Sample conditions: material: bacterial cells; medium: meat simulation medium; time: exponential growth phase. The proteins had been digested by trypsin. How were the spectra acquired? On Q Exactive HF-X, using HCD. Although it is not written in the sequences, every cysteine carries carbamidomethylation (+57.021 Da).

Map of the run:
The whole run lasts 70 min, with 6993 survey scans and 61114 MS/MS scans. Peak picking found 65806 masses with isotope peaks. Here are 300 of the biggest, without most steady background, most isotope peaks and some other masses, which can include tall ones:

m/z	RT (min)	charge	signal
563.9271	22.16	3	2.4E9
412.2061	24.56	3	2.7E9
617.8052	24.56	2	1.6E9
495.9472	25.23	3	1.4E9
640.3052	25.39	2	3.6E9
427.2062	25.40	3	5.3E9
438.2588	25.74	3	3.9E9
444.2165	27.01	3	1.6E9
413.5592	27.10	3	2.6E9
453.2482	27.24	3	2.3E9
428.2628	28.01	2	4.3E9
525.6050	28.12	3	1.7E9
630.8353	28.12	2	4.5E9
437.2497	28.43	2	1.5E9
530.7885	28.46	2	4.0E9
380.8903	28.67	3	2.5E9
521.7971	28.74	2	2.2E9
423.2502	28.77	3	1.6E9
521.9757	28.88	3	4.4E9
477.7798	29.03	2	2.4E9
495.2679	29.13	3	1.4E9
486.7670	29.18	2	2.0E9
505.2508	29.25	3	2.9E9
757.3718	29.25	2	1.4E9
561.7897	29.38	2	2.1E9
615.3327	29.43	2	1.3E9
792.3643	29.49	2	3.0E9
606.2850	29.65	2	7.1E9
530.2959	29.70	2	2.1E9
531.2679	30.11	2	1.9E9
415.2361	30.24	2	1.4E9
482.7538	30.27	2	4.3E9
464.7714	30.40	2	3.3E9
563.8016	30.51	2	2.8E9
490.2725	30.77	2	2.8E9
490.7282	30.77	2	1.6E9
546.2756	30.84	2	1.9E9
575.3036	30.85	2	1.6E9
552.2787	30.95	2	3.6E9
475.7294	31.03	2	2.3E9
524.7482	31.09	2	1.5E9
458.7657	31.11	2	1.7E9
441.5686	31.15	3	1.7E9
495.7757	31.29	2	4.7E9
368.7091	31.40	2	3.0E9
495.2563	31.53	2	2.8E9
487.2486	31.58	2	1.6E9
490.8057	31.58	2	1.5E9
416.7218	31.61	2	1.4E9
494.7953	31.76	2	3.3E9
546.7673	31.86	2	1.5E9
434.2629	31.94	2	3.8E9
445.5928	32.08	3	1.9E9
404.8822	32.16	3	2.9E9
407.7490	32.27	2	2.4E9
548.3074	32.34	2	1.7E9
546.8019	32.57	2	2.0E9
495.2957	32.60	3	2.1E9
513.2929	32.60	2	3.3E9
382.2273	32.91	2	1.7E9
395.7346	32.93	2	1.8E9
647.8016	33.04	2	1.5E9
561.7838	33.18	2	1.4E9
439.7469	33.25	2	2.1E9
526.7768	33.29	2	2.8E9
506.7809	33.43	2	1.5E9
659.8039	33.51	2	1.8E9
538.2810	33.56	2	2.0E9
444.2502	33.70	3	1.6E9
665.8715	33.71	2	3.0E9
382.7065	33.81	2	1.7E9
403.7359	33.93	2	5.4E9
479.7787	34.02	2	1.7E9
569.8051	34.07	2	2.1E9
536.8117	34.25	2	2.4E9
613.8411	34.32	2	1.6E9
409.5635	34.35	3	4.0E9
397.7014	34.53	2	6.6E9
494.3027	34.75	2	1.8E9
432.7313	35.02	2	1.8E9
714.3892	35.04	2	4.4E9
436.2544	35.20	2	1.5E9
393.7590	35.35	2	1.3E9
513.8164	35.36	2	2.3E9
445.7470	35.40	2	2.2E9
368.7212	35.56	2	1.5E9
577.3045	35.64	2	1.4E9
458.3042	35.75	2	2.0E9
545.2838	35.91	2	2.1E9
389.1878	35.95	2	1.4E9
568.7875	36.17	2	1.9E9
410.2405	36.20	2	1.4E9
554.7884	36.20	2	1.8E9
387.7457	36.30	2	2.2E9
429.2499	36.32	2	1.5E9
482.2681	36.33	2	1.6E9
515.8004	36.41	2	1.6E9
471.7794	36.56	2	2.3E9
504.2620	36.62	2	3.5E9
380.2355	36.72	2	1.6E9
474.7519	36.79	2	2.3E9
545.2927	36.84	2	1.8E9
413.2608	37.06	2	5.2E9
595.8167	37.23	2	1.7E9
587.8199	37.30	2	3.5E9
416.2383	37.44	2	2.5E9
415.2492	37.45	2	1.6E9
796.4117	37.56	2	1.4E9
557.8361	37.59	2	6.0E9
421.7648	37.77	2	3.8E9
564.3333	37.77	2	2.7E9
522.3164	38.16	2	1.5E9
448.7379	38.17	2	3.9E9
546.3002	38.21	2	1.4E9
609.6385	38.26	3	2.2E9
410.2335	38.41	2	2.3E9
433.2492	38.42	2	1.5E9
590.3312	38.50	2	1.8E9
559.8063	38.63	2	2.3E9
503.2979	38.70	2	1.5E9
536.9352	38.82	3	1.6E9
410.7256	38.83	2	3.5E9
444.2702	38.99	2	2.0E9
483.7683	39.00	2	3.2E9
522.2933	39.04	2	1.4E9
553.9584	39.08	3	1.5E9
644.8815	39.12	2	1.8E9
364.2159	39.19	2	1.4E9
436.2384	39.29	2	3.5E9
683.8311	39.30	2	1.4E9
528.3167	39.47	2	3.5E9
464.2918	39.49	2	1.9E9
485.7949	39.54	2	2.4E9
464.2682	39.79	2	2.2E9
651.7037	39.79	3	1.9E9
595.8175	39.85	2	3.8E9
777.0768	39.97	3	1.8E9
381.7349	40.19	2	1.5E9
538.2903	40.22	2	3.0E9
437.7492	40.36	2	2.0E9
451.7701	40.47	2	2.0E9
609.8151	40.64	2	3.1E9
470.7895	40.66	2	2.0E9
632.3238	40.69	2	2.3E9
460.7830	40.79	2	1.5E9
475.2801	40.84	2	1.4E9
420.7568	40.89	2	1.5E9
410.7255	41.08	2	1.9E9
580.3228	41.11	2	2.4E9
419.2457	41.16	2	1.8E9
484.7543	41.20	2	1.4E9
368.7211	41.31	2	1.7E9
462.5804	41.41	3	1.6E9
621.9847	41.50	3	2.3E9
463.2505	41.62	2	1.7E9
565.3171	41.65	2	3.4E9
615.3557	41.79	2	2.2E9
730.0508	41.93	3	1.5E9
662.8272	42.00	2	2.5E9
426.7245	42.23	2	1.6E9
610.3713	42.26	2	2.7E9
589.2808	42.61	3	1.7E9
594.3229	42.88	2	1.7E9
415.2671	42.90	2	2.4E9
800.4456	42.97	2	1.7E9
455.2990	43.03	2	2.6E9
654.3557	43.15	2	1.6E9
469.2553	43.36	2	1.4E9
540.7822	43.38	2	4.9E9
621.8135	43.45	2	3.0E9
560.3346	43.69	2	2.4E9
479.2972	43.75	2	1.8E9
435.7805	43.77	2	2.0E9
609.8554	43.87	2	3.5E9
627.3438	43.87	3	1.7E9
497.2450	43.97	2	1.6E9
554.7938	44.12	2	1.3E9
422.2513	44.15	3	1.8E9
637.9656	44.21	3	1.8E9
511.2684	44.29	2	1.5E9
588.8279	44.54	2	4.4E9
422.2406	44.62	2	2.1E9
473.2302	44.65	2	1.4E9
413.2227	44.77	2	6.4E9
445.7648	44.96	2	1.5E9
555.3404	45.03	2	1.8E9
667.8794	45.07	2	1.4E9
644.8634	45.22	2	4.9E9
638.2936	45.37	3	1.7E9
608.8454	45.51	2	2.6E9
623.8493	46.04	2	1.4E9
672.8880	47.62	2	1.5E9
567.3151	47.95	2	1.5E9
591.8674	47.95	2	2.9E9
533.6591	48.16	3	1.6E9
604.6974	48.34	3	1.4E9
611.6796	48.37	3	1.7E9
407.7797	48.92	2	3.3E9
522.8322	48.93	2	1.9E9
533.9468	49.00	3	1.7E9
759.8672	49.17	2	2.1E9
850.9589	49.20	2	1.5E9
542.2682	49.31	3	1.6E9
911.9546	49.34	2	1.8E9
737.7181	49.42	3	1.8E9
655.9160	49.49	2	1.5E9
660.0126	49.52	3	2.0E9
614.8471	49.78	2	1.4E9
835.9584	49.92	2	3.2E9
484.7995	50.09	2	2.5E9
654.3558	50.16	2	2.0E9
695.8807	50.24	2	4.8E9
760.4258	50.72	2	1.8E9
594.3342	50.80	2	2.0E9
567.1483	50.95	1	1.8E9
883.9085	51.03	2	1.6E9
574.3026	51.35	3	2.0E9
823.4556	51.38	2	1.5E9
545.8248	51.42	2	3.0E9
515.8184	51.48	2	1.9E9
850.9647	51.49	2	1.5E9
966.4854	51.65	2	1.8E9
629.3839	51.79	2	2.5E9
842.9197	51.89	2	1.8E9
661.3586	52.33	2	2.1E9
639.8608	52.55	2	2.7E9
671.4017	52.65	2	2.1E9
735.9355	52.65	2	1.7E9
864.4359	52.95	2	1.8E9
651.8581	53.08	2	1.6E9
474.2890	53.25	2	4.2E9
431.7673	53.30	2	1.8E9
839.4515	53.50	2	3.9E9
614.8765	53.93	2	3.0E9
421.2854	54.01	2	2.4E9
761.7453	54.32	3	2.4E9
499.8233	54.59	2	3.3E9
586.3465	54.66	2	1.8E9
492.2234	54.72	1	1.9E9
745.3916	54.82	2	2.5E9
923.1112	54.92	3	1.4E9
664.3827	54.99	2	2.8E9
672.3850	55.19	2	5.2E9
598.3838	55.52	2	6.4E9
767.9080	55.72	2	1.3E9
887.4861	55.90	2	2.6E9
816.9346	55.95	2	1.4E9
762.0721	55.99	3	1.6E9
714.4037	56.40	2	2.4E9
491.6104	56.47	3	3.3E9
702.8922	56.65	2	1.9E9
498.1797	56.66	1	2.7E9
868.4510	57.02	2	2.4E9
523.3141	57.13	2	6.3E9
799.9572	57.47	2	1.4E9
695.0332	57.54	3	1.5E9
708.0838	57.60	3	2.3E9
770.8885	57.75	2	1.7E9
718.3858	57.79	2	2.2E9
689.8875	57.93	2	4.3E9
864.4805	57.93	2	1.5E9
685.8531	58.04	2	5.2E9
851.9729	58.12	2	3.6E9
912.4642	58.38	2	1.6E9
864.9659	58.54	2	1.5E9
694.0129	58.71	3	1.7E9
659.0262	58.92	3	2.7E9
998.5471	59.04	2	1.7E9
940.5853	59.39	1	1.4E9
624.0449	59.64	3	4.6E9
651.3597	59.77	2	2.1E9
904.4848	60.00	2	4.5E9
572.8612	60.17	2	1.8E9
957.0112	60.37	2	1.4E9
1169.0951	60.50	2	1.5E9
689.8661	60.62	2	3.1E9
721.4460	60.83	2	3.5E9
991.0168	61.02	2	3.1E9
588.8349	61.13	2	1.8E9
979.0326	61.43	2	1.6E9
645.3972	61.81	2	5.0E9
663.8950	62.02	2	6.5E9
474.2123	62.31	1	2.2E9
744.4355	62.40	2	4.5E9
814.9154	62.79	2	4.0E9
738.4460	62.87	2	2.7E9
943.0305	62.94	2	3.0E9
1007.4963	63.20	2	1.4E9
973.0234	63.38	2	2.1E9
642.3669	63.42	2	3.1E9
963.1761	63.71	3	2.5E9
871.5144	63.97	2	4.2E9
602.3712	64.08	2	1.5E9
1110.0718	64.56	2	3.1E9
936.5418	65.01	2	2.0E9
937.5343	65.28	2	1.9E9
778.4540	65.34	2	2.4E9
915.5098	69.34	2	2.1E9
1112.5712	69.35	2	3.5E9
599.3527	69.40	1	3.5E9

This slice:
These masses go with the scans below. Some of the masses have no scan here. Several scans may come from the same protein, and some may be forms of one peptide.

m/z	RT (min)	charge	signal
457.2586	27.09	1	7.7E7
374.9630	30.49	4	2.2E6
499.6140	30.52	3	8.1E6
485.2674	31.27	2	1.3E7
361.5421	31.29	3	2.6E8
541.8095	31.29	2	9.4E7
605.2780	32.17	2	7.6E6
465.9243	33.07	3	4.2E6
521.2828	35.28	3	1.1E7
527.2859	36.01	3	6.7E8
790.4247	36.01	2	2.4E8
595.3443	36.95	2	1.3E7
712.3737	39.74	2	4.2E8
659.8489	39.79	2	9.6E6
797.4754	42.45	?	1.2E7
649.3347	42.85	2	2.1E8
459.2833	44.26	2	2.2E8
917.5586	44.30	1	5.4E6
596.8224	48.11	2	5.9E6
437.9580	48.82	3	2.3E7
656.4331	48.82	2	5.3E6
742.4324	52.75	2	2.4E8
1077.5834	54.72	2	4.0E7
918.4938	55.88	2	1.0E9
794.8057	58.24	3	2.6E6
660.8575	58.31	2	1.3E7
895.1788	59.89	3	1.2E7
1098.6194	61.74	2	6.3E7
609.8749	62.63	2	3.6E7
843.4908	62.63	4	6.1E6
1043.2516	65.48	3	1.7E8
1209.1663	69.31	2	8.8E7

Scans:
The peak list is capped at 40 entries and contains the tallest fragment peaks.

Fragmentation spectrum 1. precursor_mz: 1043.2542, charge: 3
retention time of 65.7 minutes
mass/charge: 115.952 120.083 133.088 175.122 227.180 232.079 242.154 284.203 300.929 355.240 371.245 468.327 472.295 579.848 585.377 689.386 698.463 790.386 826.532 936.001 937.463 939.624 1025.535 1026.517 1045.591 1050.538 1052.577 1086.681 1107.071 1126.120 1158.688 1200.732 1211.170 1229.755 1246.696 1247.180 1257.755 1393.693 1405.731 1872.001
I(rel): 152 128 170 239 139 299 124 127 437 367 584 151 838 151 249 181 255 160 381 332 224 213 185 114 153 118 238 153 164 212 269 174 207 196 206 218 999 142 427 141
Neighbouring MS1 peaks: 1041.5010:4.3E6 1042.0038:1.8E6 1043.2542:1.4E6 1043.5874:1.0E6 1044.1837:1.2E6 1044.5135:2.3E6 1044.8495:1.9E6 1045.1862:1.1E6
Fragment ions:
mz,ion
120.083,immonium F
175.122,y1
227.180,int. IL
242.154,int. IQ
355.240,int. IQL
371.245,y3
468.327,int. IQLI
472.295,y4
579.848,b10++
585.377,y5
698.463,y6
826.532,y7
936.001,y16++
939.624,y8
1045.591,b9
1086.681,y9
1158.688,b10
1200.732,y10
1229.755,a11
1257.755,b11
Assignment: FTSPVRPFILVPSEDNQNFIQLITPVR, 90%

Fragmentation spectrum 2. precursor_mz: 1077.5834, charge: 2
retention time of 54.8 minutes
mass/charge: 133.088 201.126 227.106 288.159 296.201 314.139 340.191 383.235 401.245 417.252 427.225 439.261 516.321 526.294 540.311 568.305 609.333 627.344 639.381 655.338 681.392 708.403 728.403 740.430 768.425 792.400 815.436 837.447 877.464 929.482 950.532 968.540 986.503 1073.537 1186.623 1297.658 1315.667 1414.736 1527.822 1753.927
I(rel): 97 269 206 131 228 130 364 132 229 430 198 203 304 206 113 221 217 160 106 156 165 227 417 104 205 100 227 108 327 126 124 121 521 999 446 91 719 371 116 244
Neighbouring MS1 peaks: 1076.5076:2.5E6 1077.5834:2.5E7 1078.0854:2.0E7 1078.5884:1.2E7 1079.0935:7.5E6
Fragment ions:
mz,ion
201.126,b2
227.106,int. PE
288.159,int. SIS
296.201,b3-H2O
314.139,int. SPE
340.191,int. PEL
383.235,b4-H2O
401.245,b4
417.252,y4
427.225,int. ISPE
439.261,int. PELV
516.321,y5
568.305,int. PELVE
609.333,b6-H2O
627.344,b6
681.392,int. PELVEI
728.403,y7
740.430,b7
815.436,y8
877.464,y17++
929.482,y9
950.532,b9-H2O
968.540,b9
986.503,y10
1073.537,y11
1186.623,y12
1297.658,y13-H2O
1315.667,y13
1414.736,y14
1527.822,y15
1753.927,y17
Assignment: ISISPELVEISGNSPDVGNVK, 99%

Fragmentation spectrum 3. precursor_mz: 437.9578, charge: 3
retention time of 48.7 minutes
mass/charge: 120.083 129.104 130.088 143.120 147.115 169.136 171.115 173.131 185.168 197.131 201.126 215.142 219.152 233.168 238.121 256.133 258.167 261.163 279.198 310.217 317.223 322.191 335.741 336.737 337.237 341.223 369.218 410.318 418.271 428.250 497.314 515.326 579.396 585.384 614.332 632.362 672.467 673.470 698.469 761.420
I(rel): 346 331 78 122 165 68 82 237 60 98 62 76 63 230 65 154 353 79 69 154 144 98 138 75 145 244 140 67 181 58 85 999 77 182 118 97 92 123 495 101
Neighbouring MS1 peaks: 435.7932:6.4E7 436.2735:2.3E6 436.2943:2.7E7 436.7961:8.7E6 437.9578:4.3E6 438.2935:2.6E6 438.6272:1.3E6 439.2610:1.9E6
Fragment ions:
mz,ion
120.083,immonium F
129.104,y1-H2O
130.088,y1-NH3
143.120,int. GI-CO
147.115,y1
169.136,int. PV-CO
171.115,int. GI
197.131,int. PV
201.126,y4-NH3++
233.168,a2
238.121,int. PTG-H2O
256.133,int. PTG
258.167,y5++
261.163,b2
310.217,int. PVL
317.223,y3
341.223,b6-NH3++
369.218,int. PTGI
418.271,y4
497.314,y5-H2O
515.326,y5
585.384,b5
698.469,b6
Assignment: FLKPVLVPTGIK, 99%

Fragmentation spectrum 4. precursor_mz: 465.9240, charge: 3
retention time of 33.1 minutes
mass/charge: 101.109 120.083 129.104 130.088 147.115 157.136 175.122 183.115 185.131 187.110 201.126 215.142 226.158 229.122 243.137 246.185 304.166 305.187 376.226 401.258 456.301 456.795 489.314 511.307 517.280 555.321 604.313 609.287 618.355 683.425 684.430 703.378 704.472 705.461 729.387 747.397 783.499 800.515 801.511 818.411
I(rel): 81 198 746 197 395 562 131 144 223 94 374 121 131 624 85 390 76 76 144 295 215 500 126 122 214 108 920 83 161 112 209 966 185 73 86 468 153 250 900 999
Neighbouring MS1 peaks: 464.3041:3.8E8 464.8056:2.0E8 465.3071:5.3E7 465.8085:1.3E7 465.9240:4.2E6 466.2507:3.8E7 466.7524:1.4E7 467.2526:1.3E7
Fragment ions: -
Assignment: no peptide assigned

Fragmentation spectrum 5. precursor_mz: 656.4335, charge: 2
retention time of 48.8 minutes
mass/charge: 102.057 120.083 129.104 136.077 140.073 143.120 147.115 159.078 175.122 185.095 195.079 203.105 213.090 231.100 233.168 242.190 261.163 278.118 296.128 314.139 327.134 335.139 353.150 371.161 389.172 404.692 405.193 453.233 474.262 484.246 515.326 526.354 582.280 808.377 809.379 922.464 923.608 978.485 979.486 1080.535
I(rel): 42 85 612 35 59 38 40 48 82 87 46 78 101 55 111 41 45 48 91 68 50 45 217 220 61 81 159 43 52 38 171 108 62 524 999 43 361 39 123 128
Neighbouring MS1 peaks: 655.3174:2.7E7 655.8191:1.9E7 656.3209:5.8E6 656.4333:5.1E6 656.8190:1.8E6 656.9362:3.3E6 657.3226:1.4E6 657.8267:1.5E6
Same neutral mass as scan 3, in a different charge state and at about the same time. The peaks in common include scan 3's b2, y1 and y5.
Fragment ions:
mz,ion
120.083,immonium F
129.104,y1-H2O
147.115,y1
233.168,a2
242.190,y2-H2O
261.163,b2
515.326,y5
526.354,y10++
923.608,y9
Assignment: FLKPVLVPTGIK, 90%

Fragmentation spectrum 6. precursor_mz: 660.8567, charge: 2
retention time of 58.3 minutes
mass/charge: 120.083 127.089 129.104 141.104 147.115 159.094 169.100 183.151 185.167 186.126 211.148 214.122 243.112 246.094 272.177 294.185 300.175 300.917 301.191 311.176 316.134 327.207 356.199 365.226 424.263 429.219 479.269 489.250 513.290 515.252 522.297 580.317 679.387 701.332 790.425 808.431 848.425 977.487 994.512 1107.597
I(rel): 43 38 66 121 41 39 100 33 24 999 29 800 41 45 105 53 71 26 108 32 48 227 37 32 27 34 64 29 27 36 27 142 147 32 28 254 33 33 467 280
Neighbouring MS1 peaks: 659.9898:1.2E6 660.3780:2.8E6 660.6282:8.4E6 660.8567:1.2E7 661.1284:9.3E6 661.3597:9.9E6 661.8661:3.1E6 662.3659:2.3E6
Fragment ions:
mz,ion
120.083,immonium F
129.104,y1-H2O
147.115,y1
159.094,immonium W
186.126,a2
214.122,b2
272.177,int. IW-CO
294.185,y2
300.175,int. IW
316.134,int. WE
327.207,b3
365.226,y3
429.219,int. IWE
479.269,y4
489.250,y8-NH3++
513.290,b4
580.317,y5
679.387,y6
790.425,y7-H2O
808.431,y7
977.487,y8-NH3
994.512,y8
1107.597,y9
Assignment: NVIWEVTNAFK, 90%

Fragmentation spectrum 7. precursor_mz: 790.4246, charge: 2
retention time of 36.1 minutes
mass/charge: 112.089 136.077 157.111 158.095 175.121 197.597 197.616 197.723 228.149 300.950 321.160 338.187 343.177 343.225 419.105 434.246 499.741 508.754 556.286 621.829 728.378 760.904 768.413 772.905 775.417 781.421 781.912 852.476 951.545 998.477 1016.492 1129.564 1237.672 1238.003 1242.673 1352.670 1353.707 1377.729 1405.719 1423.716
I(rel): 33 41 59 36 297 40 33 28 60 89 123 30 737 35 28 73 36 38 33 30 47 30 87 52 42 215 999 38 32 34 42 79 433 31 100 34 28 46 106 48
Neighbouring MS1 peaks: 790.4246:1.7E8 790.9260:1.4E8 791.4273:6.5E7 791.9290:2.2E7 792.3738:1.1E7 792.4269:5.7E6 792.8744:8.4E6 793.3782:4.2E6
Fragment ions:
mz,ion
112.089,immonium R-NH3
136.077,immonium Y
157.111,y1-H2O
158.095,y1-NH3
175.121,y1
228.149,b2
321.160,y2-NH3
338.187,y2
343.177,b3
434.246,y3-NH3
499.741,b11-H2O++
508.754,b11++
556.286,b12-H2O++
621.829,b13++
728.378,b7
781.421,parent-H2O++
781.912,parent-NH3++
852.476,y8
951.545,y9
998.477,b11-H2O
1016.492,b11
1129.564,b12
1237.672,y12
1242.673,b13
1377.729,a14
1405.719,b14
Assignment: RADGQTVSGGSILYR, 99%

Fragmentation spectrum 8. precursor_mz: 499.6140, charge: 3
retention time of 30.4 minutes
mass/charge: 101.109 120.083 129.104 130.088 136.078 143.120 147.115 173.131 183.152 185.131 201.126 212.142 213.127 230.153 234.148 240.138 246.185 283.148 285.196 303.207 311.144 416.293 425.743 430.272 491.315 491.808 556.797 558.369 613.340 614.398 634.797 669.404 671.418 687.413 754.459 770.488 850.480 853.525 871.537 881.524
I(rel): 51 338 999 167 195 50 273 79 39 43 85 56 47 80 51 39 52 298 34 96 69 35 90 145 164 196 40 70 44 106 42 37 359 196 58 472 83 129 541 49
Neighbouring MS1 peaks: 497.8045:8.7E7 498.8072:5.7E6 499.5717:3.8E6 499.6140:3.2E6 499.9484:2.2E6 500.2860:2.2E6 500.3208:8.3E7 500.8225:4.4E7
Fragment ions:
mz,ion
101.109,immonium K
129.104,y1-H2O
130.088,y1-NH3
147.115,y1
173.131,y3++
230.153,y4++
246.185,y2
556.797,y10++
613.340,y11++
Assignment: ASLLSHEGKN(deam)NVVK, 45%; alternatively ASLLSHEGKNN(deam)VVK, 35%
Localization is not certain.

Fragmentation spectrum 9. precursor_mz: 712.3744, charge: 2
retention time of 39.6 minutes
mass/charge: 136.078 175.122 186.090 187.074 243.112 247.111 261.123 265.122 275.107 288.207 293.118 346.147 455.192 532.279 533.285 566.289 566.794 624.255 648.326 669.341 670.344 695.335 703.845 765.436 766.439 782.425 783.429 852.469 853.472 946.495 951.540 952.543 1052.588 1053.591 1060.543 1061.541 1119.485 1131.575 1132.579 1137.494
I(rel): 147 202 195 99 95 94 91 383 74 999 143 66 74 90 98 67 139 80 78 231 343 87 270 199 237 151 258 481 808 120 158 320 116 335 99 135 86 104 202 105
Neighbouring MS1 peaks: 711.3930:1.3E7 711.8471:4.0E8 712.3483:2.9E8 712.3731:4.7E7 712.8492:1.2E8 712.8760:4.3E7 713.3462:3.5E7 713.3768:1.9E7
Compared with scan 7, the neutral mass is about 156.10 Da lighter. Shared peaks include that scan's y1, y8 and y9. Moved by the same mass: scan 7's b3 to 187.074 (b2 here).
Fragment ions:
mz,ion
136.078,immonium Y
175.122,y1
187.074,b2
455.192,b5-H2O
765.436,y7
852.469,y8
951.540,y9
1052.588,y10
Assignment: ADGQTVSGGSILYR, 90%

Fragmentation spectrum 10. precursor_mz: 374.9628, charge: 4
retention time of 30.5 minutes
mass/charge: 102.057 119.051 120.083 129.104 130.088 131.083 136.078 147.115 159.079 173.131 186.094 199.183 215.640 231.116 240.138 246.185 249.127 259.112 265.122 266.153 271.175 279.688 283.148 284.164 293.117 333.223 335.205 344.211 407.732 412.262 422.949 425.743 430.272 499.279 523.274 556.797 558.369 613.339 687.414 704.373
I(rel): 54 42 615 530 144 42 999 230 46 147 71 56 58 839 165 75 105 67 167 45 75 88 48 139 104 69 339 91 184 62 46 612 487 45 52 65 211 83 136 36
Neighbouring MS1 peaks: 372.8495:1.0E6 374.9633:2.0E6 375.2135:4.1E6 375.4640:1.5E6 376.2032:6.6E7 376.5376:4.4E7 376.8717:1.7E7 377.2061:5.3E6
Fragment ions:
mz,ion
102.057,immonium E
129.104,y1-H2O
130.088,y1-NH3
131.083,a2
147.115,y1
159.079,b2
173.131,y3++
246.185,y2
556.797,y10++
613.339,y11++
Assignment: ASLLSHEGKNN(deam)VVK, 45%; alternatively ASLLSHEGKN(deam)NVVK, 40%
Localization is not certain.

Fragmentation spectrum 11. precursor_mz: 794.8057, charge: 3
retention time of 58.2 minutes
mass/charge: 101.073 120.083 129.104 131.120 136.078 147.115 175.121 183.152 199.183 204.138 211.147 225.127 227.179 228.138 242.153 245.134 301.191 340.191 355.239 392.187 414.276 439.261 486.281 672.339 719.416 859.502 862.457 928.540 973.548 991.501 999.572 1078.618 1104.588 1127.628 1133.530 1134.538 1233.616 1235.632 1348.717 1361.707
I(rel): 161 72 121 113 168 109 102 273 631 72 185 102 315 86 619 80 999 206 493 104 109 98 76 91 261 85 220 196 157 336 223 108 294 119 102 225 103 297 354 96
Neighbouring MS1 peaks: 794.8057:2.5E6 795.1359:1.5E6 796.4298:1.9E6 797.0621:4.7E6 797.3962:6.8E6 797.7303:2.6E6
Fragment ions:
mz,ion
101.073,immonium Q
129.104,y1-H2O
136.078,immonium Y
147.115,y1
199.183,a2
204.138,y2
227.179,b2
301.191,y3
340.191,int. PLE
414.276,y4
439.261,int. PLEV
719.416,y20+++
973.548,y18++
1078.618,y20++
Assignment: IIPLEVSSALADQKYNIIIPGK, 90%
Probable co-eluting peptide: LQLMIESQLEMVR (2+), giving y1 175.121, b2 242.153, b3 355.239, b4 486.281, y7 862.457, y8 991.501, y9 1104.588, y10 1235.632, y11 1348.717

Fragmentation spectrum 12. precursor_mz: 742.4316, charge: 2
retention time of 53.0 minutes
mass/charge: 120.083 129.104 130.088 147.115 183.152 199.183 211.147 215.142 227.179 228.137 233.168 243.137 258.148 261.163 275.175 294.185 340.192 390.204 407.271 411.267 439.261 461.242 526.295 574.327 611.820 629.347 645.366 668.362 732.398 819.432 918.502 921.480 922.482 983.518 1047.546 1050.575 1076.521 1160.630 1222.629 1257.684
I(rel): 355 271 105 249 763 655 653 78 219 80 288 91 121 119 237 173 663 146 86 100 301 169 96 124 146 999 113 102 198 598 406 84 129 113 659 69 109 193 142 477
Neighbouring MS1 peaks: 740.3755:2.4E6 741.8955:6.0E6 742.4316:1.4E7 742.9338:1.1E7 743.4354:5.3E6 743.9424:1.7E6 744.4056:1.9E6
Compared with scan 11, this peptide measures about 898.55 Da lighter. Shared peaks include scan 11's b2 and y1. Shifted by that mass, divided by the ion's charge: scan 11's y20++ to 629.347 (y12++ here).
Fragment ions:
mz,ion
129.104,y1-H2O
130.088,y1-NH3
147.115,y1
183.152,int. IP-CO
199.183,a2
211.147,int. IP
215.142,int. LE-CO
227.179,b2
243.137,int. LE
258.148,y2-NH3
275.175,y2
340.192,int. PLE
390.204,y3
439.261,int. PLEV
461.242,y4
526.295,int. PLEVS
574.327,y5
629.347,y12++
645.366,y6
732.398,y7
819.432,y8
918.502,y9
1047.546,y10
1160.630,y11
1257.684,y12
Assignment: IIPLEVSSALADQK, 99%

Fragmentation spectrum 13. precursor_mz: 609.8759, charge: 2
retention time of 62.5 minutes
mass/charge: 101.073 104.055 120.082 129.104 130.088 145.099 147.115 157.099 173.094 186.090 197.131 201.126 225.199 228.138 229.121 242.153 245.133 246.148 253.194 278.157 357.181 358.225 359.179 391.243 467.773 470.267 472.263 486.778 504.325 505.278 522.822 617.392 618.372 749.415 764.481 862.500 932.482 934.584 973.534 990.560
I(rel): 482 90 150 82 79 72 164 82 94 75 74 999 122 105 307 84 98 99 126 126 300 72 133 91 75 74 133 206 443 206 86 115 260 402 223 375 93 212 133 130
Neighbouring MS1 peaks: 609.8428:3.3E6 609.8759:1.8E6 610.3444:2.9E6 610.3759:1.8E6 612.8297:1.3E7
Fragment ions:
mz,ion
101.073,immonium Q
120.082,immonium F
129.104,a2
130.088,y1-NH3
147.115,y1
157.099,b2
504.325,y4
764.481,y6
934.584,y8
Assignment: VGQGIFLPFLK, 99%

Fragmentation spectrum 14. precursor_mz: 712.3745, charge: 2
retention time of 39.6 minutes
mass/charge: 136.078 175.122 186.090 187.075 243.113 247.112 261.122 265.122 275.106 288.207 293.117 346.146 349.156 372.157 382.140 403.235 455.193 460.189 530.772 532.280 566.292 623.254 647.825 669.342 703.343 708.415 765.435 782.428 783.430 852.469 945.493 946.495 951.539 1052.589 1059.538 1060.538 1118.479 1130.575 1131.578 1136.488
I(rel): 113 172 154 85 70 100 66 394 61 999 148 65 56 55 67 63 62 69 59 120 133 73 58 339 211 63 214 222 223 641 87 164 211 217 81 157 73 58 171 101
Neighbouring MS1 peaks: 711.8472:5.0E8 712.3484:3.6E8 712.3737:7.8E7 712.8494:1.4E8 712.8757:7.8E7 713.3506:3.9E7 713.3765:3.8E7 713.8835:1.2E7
The same precursor as scan 9 and at about the same time. Recurring here: scan 9's b2, y1, y7, y8, y9 and y10.
Fragment ions:
mz,ion
136.078,immonium Y
175.122,y1
187.075,b2
372.157,b4
455.193,b5-H2O
708.415,y6
765.435,y7
852.469,y8
951.539,y9
1052.589,y10
Assignment: ADGQTVSGGSILYR, 99%
Probable co-eluting peptide: EYANYLHEDLR (2+), giving y2 288.207, b2 293.117, y3 403.235, y4 532.280, y5 669.342, y6 782.428, y7 945.493, y8 1059.538, y9 1130.575

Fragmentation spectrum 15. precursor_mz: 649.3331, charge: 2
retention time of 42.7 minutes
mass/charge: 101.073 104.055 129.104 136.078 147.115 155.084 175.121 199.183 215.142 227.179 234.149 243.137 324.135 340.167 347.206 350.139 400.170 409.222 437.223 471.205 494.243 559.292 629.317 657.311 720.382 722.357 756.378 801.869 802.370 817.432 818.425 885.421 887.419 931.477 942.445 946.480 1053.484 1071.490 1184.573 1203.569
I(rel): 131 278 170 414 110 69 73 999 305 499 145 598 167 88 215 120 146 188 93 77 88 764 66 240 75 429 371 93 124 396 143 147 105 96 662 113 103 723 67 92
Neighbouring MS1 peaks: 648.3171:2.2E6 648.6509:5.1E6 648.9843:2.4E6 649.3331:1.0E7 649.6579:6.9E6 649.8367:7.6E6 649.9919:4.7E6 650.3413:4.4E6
Fragment ions:
mz,ion
136.078,immonium Y
175.121,y1
199.183,a2
215.142,int. LE-CO
227.179,b2
243.137,int. LE
347.206,y3
350.139,int. EGY
559.292,y5
722.357,y6
818.425,b7-H2O
885.421,y7
942.445,y8
1053.484,y9-H2O
1071.490,y9
1184.573,y10
Assignment: LLEGYYPDTAR, 99%

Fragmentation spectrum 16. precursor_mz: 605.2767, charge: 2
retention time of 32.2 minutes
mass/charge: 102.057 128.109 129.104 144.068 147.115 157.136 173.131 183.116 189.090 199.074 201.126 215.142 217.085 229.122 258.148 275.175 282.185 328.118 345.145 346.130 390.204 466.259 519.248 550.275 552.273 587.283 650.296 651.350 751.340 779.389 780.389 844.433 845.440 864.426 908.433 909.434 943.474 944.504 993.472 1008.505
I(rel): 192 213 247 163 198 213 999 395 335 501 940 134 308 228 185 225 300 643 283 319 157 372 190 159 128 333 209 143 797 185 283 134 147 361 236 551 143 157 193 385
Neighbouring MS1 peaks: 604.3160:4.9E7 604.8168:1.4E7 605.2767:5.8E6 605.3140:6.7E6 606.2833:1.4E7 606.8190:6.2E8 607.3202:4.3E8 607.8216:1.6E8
Fragment ions:
mz,ion
102.057,immonium E
129.104,y1-H2O
147.115,y1
189.090,a2
199.074,b2-H2O
217.085,b2
258.148,y2-NH3
275.175,y2
328.118,b3-H2O
346.130,b3
390.204,y3
519.248,y4
650.296,y5
751.340,y6
864.426,y7
993.472,y8
Assignment: DTEITMEDQK, 99%

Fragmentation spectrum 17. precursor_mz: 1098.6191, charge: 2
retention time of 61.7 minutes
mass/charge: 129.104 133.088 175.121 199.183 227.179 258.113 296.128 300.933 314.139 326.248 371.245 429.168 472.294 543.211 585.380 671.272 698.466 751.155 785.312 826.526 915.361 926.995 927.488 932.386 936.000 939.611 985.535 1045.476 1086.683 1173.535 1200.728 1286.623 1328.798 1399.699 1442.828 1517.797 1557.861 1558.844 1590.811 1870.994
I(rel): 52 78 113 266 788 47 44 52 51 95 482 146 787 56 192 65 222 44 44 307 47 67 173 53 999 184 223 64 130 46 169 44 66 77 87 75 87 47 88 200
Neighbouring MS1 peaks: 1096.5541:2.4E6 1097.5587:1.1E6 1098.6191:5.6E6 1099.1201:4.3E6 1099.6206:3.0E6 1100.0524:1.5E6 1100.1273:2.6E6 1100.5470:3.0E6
Against scan 1, the neutral mass is about 931.52 Da lighter. The peaks in common include that scan's y4, y5, y6, y7, y8, y9, y10 and y16++.
Fragment ions:
mz,ion
175.121,y1
199.183,a2
227.179,b2
296.128,int. PSE-H2O
314.139,int. PSE
326.248,b3
371.245,y3
429.168,int. PSED
472.294,y4
543.211,int. PSEDN
585.380,y5
671.272,int. PSEDNQ
698.466,y6
826.526,y7
926.995,y16-H2O++
927.488,y16-NH3++
936.000,y16++
939.611,y8
985.535,y17++
1086.683,y9
1200.728,y10
1328.798,y11
1442.828,y12
1557.861,y13
1870.994,y16
Assignment: ILVPSEDNQNFIQLITPVR, 99%

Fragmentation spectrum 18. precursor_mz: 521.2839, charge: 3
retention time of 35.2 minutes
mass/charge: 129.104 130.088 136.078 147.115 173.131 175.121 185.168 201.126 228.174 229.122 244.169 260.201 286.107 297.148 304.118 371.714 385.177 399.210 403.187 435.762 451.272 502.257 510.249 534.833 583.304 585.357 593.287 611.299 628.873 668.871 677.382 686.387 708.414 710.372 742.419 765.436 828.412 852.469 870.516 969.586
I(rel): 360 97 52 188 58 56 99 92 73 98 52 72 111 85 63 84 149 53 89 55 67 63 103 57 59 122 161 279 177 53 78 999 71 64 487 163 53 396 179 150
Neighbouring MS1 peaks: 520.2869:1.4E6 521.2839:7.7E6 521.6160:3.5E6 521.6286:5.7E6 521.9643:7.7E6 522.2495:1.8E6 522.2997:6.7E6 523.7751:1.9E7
Against scan 7, this peptide measures about 18.00 Da lighter. Shared peaks include that scan's y1 and y8. Moved by the same mass: scan 7's b7 to 710.372.
Fragment ions:
mz,ion
136.078,immonium Y
175.121,y1
297.148,b6-H2O++
451.272,y3
510.249,b5
583.304,a6
593.287,b6-H2O
611.299,b6
708.414,y6
710.372,b7
765.436,y7
852.469,y8
Assignment: RAD(-h2o)GQTVSGGSILYR, 75%; alternatively RADGQT(-h2o)VSGGSILYR, 10%
Localization is not certain.

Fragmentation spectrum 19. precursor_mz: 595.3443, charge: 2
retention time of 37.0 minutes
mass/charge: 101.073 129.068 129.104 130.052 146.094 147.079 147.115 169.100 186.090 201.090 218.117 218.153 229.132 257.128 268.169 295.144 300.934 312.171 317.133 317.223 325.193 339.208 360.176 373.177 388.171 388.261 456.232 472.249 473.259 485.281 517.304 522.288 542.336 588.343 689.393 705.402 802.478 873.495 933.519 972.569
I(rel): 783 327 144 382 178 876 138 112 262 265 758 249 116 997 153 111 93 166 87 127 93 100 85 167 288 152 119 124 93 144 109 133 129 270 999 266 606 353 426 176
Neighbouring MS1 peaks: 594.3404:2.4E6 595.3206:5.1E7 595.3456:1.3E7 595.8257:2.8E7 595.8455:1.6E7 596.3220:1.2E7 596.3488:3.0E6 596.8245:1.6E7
Fragment ions:
mz,ion
101.073,immonium Q
130.052,y1-NH3
147.079,y1
201.090,y2-NH3
218.117,y2
268.169,int. PAV
339.208,b3-NH3
485.281,y5
542.336,b5
705.402,b6
873.495,b8
933.519,y9
972.569,b9
Assignment: KQVSVYPAVAQ, 90%
Probable co-eluting peptide: AGQMITAEAVAK (2+), giving b2 129.068, y1 147.115, y2 218.153, b3 257.128, y3 317.223, b4 388.171, y4 388.261, y5 517.304, y6 588.343, y7 689.393, y8 802.478

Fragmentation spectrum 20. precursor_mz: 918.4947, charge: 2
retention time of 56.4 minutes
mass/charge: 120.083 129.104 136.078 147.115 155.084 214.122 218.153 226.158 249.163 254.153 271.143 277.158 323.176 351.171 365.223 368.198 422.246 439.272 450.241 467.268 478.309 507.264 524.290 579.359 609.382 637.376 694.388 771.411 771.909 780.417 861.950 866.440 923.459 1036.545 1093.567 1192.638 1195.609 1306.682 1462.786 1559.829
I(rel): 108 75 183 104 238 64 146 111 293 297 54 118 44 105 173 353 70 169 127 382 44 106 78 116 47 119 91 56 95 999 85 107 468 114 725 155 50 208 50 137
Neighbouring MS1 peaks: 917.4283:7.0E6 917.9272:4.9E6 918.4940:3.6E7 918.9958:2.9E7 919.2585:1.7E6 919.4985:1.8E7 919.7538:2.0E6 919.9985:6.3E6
Fragment ions:
mz,ion
120.083,immonium F
129.104,y1-H2O
136.078,immonium Y
147.115,y1
155.084,int. PG
214.122,int. VN
218.153,y2
249.163,a2
254.153,int. PGV
271.143,int. GVN
277.158,b2
365.223,y3
368.198,int. PGVN
467.268,int. PGVNV
478.309,y4
524.290,int. PGVNVG
579.359,y5
694.388,y6
771.411,y16-H2O++
771.909,y16-NH3++
780.417,y16++
861.950,y17++
866.440,y8
923.459,y9
1036.545,y10
1093.567,y11
1192.638,y12
1306.682,y13
1462.786,y15
1559.829,y16
Assignment: IYPGVNVGIGGDDTLFAK, 99%

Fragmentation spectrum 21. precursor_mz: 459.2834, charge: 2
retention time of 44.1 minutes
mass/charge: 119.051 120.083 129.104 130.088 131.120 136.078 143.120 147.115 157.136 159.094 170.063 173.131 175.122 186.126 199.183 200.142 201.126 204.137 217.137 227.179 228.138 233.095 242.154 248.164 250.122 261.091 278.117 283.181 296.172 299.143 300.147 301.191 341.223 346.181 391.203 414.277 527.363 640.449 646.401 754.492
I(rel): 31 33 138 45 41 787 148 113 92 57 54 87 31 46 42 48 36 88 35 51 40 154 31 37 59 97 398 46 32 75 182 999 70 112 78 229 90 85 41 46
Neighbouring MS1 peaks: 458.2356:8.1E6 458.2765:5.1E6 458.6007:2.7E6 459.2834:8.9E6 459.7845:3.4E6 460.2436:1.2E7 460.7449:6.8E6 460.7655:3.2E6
Compared with scan 11, the neutral mass is about 1464.84 Da lighter. Recurring here: that scan's y1, y2, y3 and y4.
Fragment ions:
mz,ion
129.104,y1-H2O
130.088,y1-NH3
136.078,immonium Y
147.115,y1
186.126,y2-H2O
199.183,int. II-CO
200.142,int. NI-CO
204.137,y2
227.179,int. II
228.138,int. NI
250.122,a2
261.091,b2-NH3
278.117,b2
283.181,y3-H2O
301.191,y3
341.223,int. NII
391.203,b3
414.277,y4
527.363,y5
640.449,y6
754.492,y7
Assignment: YNIIIPGK, 99%

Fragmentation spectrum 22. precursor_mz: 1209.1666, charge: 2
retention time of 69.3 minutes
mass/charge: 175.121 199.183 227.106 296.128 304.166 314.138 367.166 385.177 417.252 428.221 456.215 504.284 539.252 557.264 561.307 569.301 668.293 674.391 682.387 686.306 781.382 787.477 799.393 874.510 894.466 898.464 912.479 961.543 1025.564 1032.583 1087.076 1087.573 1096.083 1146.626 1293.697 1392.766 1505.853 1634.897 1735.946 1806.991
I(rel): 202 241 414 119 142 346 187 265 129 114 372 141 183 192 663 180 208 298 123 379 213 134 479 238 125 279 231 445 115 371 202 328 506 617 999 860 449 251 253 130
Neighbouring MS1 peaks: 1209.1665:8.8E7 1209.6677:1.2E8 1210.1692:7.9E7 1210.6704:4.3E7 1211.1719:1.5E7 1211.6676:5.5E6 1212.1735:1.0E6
Fragment ions:
mz,ion
175.121,y1
199.183,a2
227.106,int. PE
296.128,int. PES-H2O
304.166,y2
314.138,int. PES
385.177,int. PESA
417.252,y3
456.215,int. PESAA
504.284,y4
557.264,int. PESAAT
561.307,y5
674.391,y6
682.387,b7
787.477,y7
874.510,y8
894.466,b9-H2O
912.479,b9
961.543,y9
1025.564,b10
1032.583,y10
1087.076,y21-H2O++
1087.573,y21-NH3++
1096.083,y21++
1146.626,y11
1293.697,y12
1392.766,y13
1505.853,y14
1634.897,y15
1735.946,y16
1806.991,y17
Assignment: LIPESAATEIVFNASSLLGSIER, 99%

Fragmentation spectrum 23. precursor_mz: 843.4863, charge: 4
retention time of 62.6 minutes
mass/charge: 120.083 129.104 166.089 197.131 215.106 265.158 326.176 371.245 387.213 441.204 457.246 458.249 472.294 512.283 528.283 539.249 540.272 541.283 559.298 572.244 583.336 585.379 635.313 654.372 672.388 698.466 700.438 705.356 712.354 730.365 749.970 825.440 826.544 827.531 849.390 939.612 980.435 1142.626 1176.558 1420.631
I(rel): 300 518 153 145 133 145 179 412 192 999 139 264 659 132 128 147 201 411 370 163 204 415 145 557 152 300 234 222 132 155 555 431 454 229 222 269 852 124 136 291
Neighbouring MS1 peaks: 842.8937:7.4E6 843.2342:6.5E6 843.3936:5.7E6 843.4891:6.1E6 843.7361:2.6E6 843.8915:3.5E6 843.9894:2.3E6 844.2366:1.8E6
Fragment ions:
mz,ion
120.083,immonium F
371.245,y3
472.294,y4
585.379,y5
698.466,y6
700.438,b12++
749.970,b13++
939.612,y8
Assignment: IKFTSPVRPFILVPSEDNQNFIQLITPVR picked at isotope +2, 35%; alternatively IKFTSPVRPFILVPSEDN(deam)QNFIQLITPVR picked at isotope +1, 30%; alternatively IKFTSPVRPFILVPSEDNQN(deam)FIQLITPVR picked at isotope +1, 20%; alternatively IKFTSPVRPFILVPSEDNQ(deam)NFIQLITPVR picked at isotope +1, 5%
Either deamidation, or the instrument picked a heavier isotope.

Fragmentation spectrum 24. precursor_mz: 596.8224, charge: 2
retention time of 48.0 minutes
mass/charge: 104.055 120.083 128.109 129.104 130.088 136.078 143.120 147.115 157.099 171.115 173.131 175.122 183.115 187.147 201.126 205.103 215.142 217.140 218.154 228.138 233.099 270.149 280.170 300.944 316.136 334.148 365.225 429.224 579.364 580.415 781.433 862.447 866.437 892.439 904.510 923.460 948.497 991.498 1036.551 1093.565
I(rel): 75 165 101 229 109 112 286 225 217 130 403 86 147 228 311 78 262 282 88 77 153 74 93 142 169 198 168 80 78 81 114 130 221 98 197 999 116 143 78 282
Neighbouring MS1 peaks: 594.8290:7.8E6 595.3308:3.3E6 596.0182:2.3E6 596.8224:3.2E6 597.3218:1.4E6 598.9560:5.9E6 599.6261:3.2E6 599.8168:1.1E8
Relative to scan 20, the neutral mass is about 643.34 Da lighter. Recurring here: that scan's y1, y2, y3, y5, y8, y9, y10 and y11.
Fragment ions:
mz,ion
120.083,immonium F
129.104,a2
130.088,y1-NH3
143.120,int. GI-CO
147.115,y1
157.099,b2
171.115,int. GI
187.147,int. TL-CO
201.126,y2-NH3
215.142,int. TL
218.154,y2
228.138,int. GIG
365.225,y3
579.364,y5
866.437,y8
923.460,y9
1036.551,y10
1093.565,y11
Assignment: VGIGGDDTLFAK, 99%

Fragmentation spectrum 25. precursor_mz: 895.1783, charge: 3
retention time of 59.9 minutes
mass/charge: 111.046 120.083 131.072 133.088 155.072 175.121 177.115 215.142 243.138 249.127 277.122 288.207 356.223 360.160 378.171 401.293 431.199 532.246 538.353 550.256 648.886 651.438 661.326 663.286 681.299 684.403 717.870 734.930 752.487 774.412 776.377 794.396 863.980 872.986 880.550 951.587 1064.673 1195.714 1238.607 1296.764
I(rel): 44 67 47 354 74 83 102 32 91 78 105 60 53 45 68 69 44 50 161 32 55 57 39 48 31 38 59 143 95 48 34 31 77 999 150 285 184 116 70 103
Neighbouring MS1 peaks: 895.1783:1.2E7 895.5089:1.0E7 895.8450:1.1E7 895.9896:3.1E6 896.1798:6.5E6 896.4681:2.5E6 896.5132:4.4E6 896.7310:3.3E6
Fragment ions: -
Assignment: none found

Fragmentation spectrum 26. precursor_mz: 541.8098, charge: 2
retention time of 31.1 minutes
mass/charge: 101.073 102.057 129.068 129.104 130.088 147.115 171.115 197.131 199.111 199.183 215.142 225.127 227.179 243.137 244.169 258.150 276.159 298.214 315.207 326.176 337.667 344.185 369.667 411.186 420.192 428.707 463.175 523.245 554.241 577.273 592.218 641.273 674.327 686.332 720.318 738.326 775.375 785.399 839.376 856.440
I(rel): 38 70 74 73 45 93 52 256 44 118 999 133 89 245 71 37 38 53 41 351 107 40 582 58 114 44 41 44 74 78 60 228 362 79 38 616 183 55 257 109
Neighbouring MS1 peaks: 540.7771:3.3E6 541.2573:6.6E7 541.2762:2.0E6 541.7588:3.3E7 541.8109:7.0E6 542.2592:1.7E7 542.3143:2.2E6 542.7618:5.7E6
Fragment ions:
mz,ion
199.183,a2
227.179,b2
298.214,b3
686.332,y6
785.399,y7
856.440,y8
Assignment: LLAVATDSHR, 90%
Probable co-eluting peptide: EITPSM(ox)MEK (2+), giving y1 147.115, b2 243.137, y2 276.159, b3 344.185, y4 554.241, y5 641.273, y6 738.326, y7 839.376

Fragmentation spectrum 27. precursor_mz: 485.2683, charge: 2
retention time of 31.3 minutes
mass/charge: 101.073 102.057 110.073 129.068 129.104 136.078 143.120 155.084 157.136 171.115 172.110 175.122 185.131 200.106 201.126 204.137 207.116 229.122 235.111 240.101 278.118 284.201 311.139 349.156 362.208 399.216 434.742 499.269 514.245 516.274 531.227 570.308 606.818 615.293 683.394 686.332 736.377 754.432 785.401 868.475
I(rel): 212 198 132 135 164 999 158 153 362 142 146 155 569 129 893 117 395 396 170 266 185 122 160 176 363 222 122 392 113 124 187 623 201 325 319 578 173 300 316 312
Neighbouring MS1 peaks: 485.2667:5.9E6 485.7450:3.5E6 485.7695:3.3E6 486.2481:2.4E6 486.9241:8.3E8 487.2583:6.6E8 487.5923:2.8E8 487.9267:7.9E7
Against scan 26, this peptide measures about 113.08 Da lighter. The two peak together, so the shorter may have broken off the longer in the ion source. The peaks in common include that scan's y6 and y7. Moved by the same mass: that scan's b3 to 185.131 (b2 here).
Fragment ions:
mz,ion
110.073,immonium H
157.136,a2
175.122,y1
185.131,b2
284.201,b3
399.216,y3
514.245,y4
615.293,y5
686.332,y6
785.401,y7
Assignment: LAVATDSHR, 99%

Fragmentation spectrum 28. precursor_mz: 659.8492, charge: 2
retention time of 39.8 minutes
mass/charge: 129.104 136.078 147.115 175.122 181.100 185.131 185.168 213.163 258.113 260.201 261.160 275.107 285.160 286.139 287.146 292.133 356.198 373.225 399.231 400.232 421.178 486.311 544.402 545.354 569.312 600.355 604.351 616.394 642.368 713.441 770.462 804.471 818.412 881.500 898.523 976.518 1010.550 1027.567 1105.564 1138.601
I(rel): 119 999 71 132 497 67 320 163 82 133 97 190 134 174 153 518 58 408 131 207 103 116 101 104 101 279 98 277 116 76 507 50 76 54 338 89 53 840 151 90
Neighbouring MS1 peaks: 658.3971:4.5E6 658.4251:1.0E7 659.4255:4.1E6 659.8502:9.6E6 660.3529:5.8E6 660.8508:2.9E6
Fragment ions:
mz,ion
136.078,immonium Y
175.122,y1
258.113,int. QE
275.107,b2-NH3
285.160,int. GIN
292.133,b2
356.198,y3-NH3
373.225,y3
421.178,b3
486.311,y4
569.312,y10-H2O++
600.355,y5
713.441,y6
770.462,y7
881.500,y8-NH3
898.523,y8
1010.550,y9-NH3
1027.567,y9
1138.601,y10-NH3
Assignment: YQEQGINLPTR, 99%

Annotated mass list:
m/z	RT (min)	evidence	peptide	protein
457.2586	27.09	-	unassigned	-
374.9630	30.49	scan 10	ASLLSHEGKNN(deam)VVK (site uncertain)	dnaN
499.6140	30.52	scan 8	ASLLSHEGKN(deam)NVVK (only a guess)	dnaN, if the peptide is right
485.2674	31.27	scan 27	LAVATDSHR	dnaN
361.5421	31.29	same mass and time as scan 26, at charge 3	LLAVATDSHR	dnaN
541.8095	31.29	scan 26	LLAVATDSHR	dnaN
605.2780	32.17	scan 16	DTEITMEDQK	dUTP diphosphatase (A0A2R7ZR68)
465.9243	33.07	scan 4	unassigned	-
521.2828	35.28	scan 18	RAD(-h2o)GQTVSGGSILYR (site uncertain)	rpmA
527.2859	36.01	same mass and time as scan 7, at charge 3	RADGQTVSGGSILYR	rpmA
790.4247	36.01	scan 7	RADGQTVSGGSILYR	rpmA
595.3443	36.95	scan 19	KQVSVYPAVAQ	rpmA
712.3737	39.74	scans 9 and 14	ADGQTVSGGSILYR	rpmA
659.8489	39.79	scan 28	YQEQGINLPTR	dUTP diphosphatase (A0A2R7ZR68)
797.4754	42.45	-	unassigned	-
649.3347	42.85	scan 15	LLEGYYPDTAR	dnaN
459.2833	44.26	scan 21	YNIIIPGK	dnaN
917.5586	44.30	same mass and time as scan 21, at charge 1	YNIIIPGK	dnaN
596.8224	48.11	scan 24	VGIGGDDTLFAK	rpmA
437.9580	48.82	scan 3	FLKPVLVPTGIK	dUTP diphosphatase (A0A2R7ZR68)
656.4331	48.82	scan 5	FLKPVLVPTGIK	dUTP diphosphatase (A0A2R7ZR68)
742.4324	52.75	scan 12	IIPLEVSSALADQK	dnaN
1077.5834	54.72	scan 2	ISISPELVEISGNSPDVGNVK	dnaN
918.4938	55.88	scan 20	IYPGVNVGIGGDDTLFAK	rpmA
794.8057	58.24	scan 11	IIPLEVSSALADQKYNIIIPGK	dnaN
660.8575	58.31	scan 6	NVIWEVTNAFK	dUTP diphosphatase (A0A2R7ZR68)
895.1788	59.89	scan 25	unassigned	-
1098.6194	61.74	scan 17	ILVPSEDNQNFIQLITPVR	dnaN
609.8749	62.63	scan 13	VGQGIFLPFLK	dUTP diphosphatase (A0A2R7ZR68)
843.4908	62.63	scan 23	IKFTSPVRPFILVPSEDNQNFIQLITPVR picked at isotope +2 (uncertain)	dnaN
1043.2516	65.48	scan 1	FTSPVRPFILVPSEDNQNFIQLITPVR	dnaN
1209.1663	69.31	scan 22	LIPESAATEIVFNASSLLGSIER	dnaN

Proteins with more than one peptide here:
- Scans 1, 2, 10, 11, 12, 15, 17, 21, 22, 23, 26 and 27: 12 peptides of Beta sliding clamp (dnaN, A0AAW8RG30). These scans cover residues 173-182, 187-208, 246-314 and 350-378 of its 380 residues. Scan 8 may belong here too.
- Scans 3, 5, 6, 13, 16 and 28: 5 peptides of dUTP diphosphatase (CKN69_03340, A0A2R7ZR68). These scans cover residues 13-23, 51-83 and 149-159 of its 178 residues.
- Scans 7, 9, 14, 18, 19, 20 and 24: 5 peptides of Large ribosomal subunit protein bL27 (rpmA, A0A2R8A123). These scans cover residues 33-47, 53-70 and 85-95 of its 95 residues.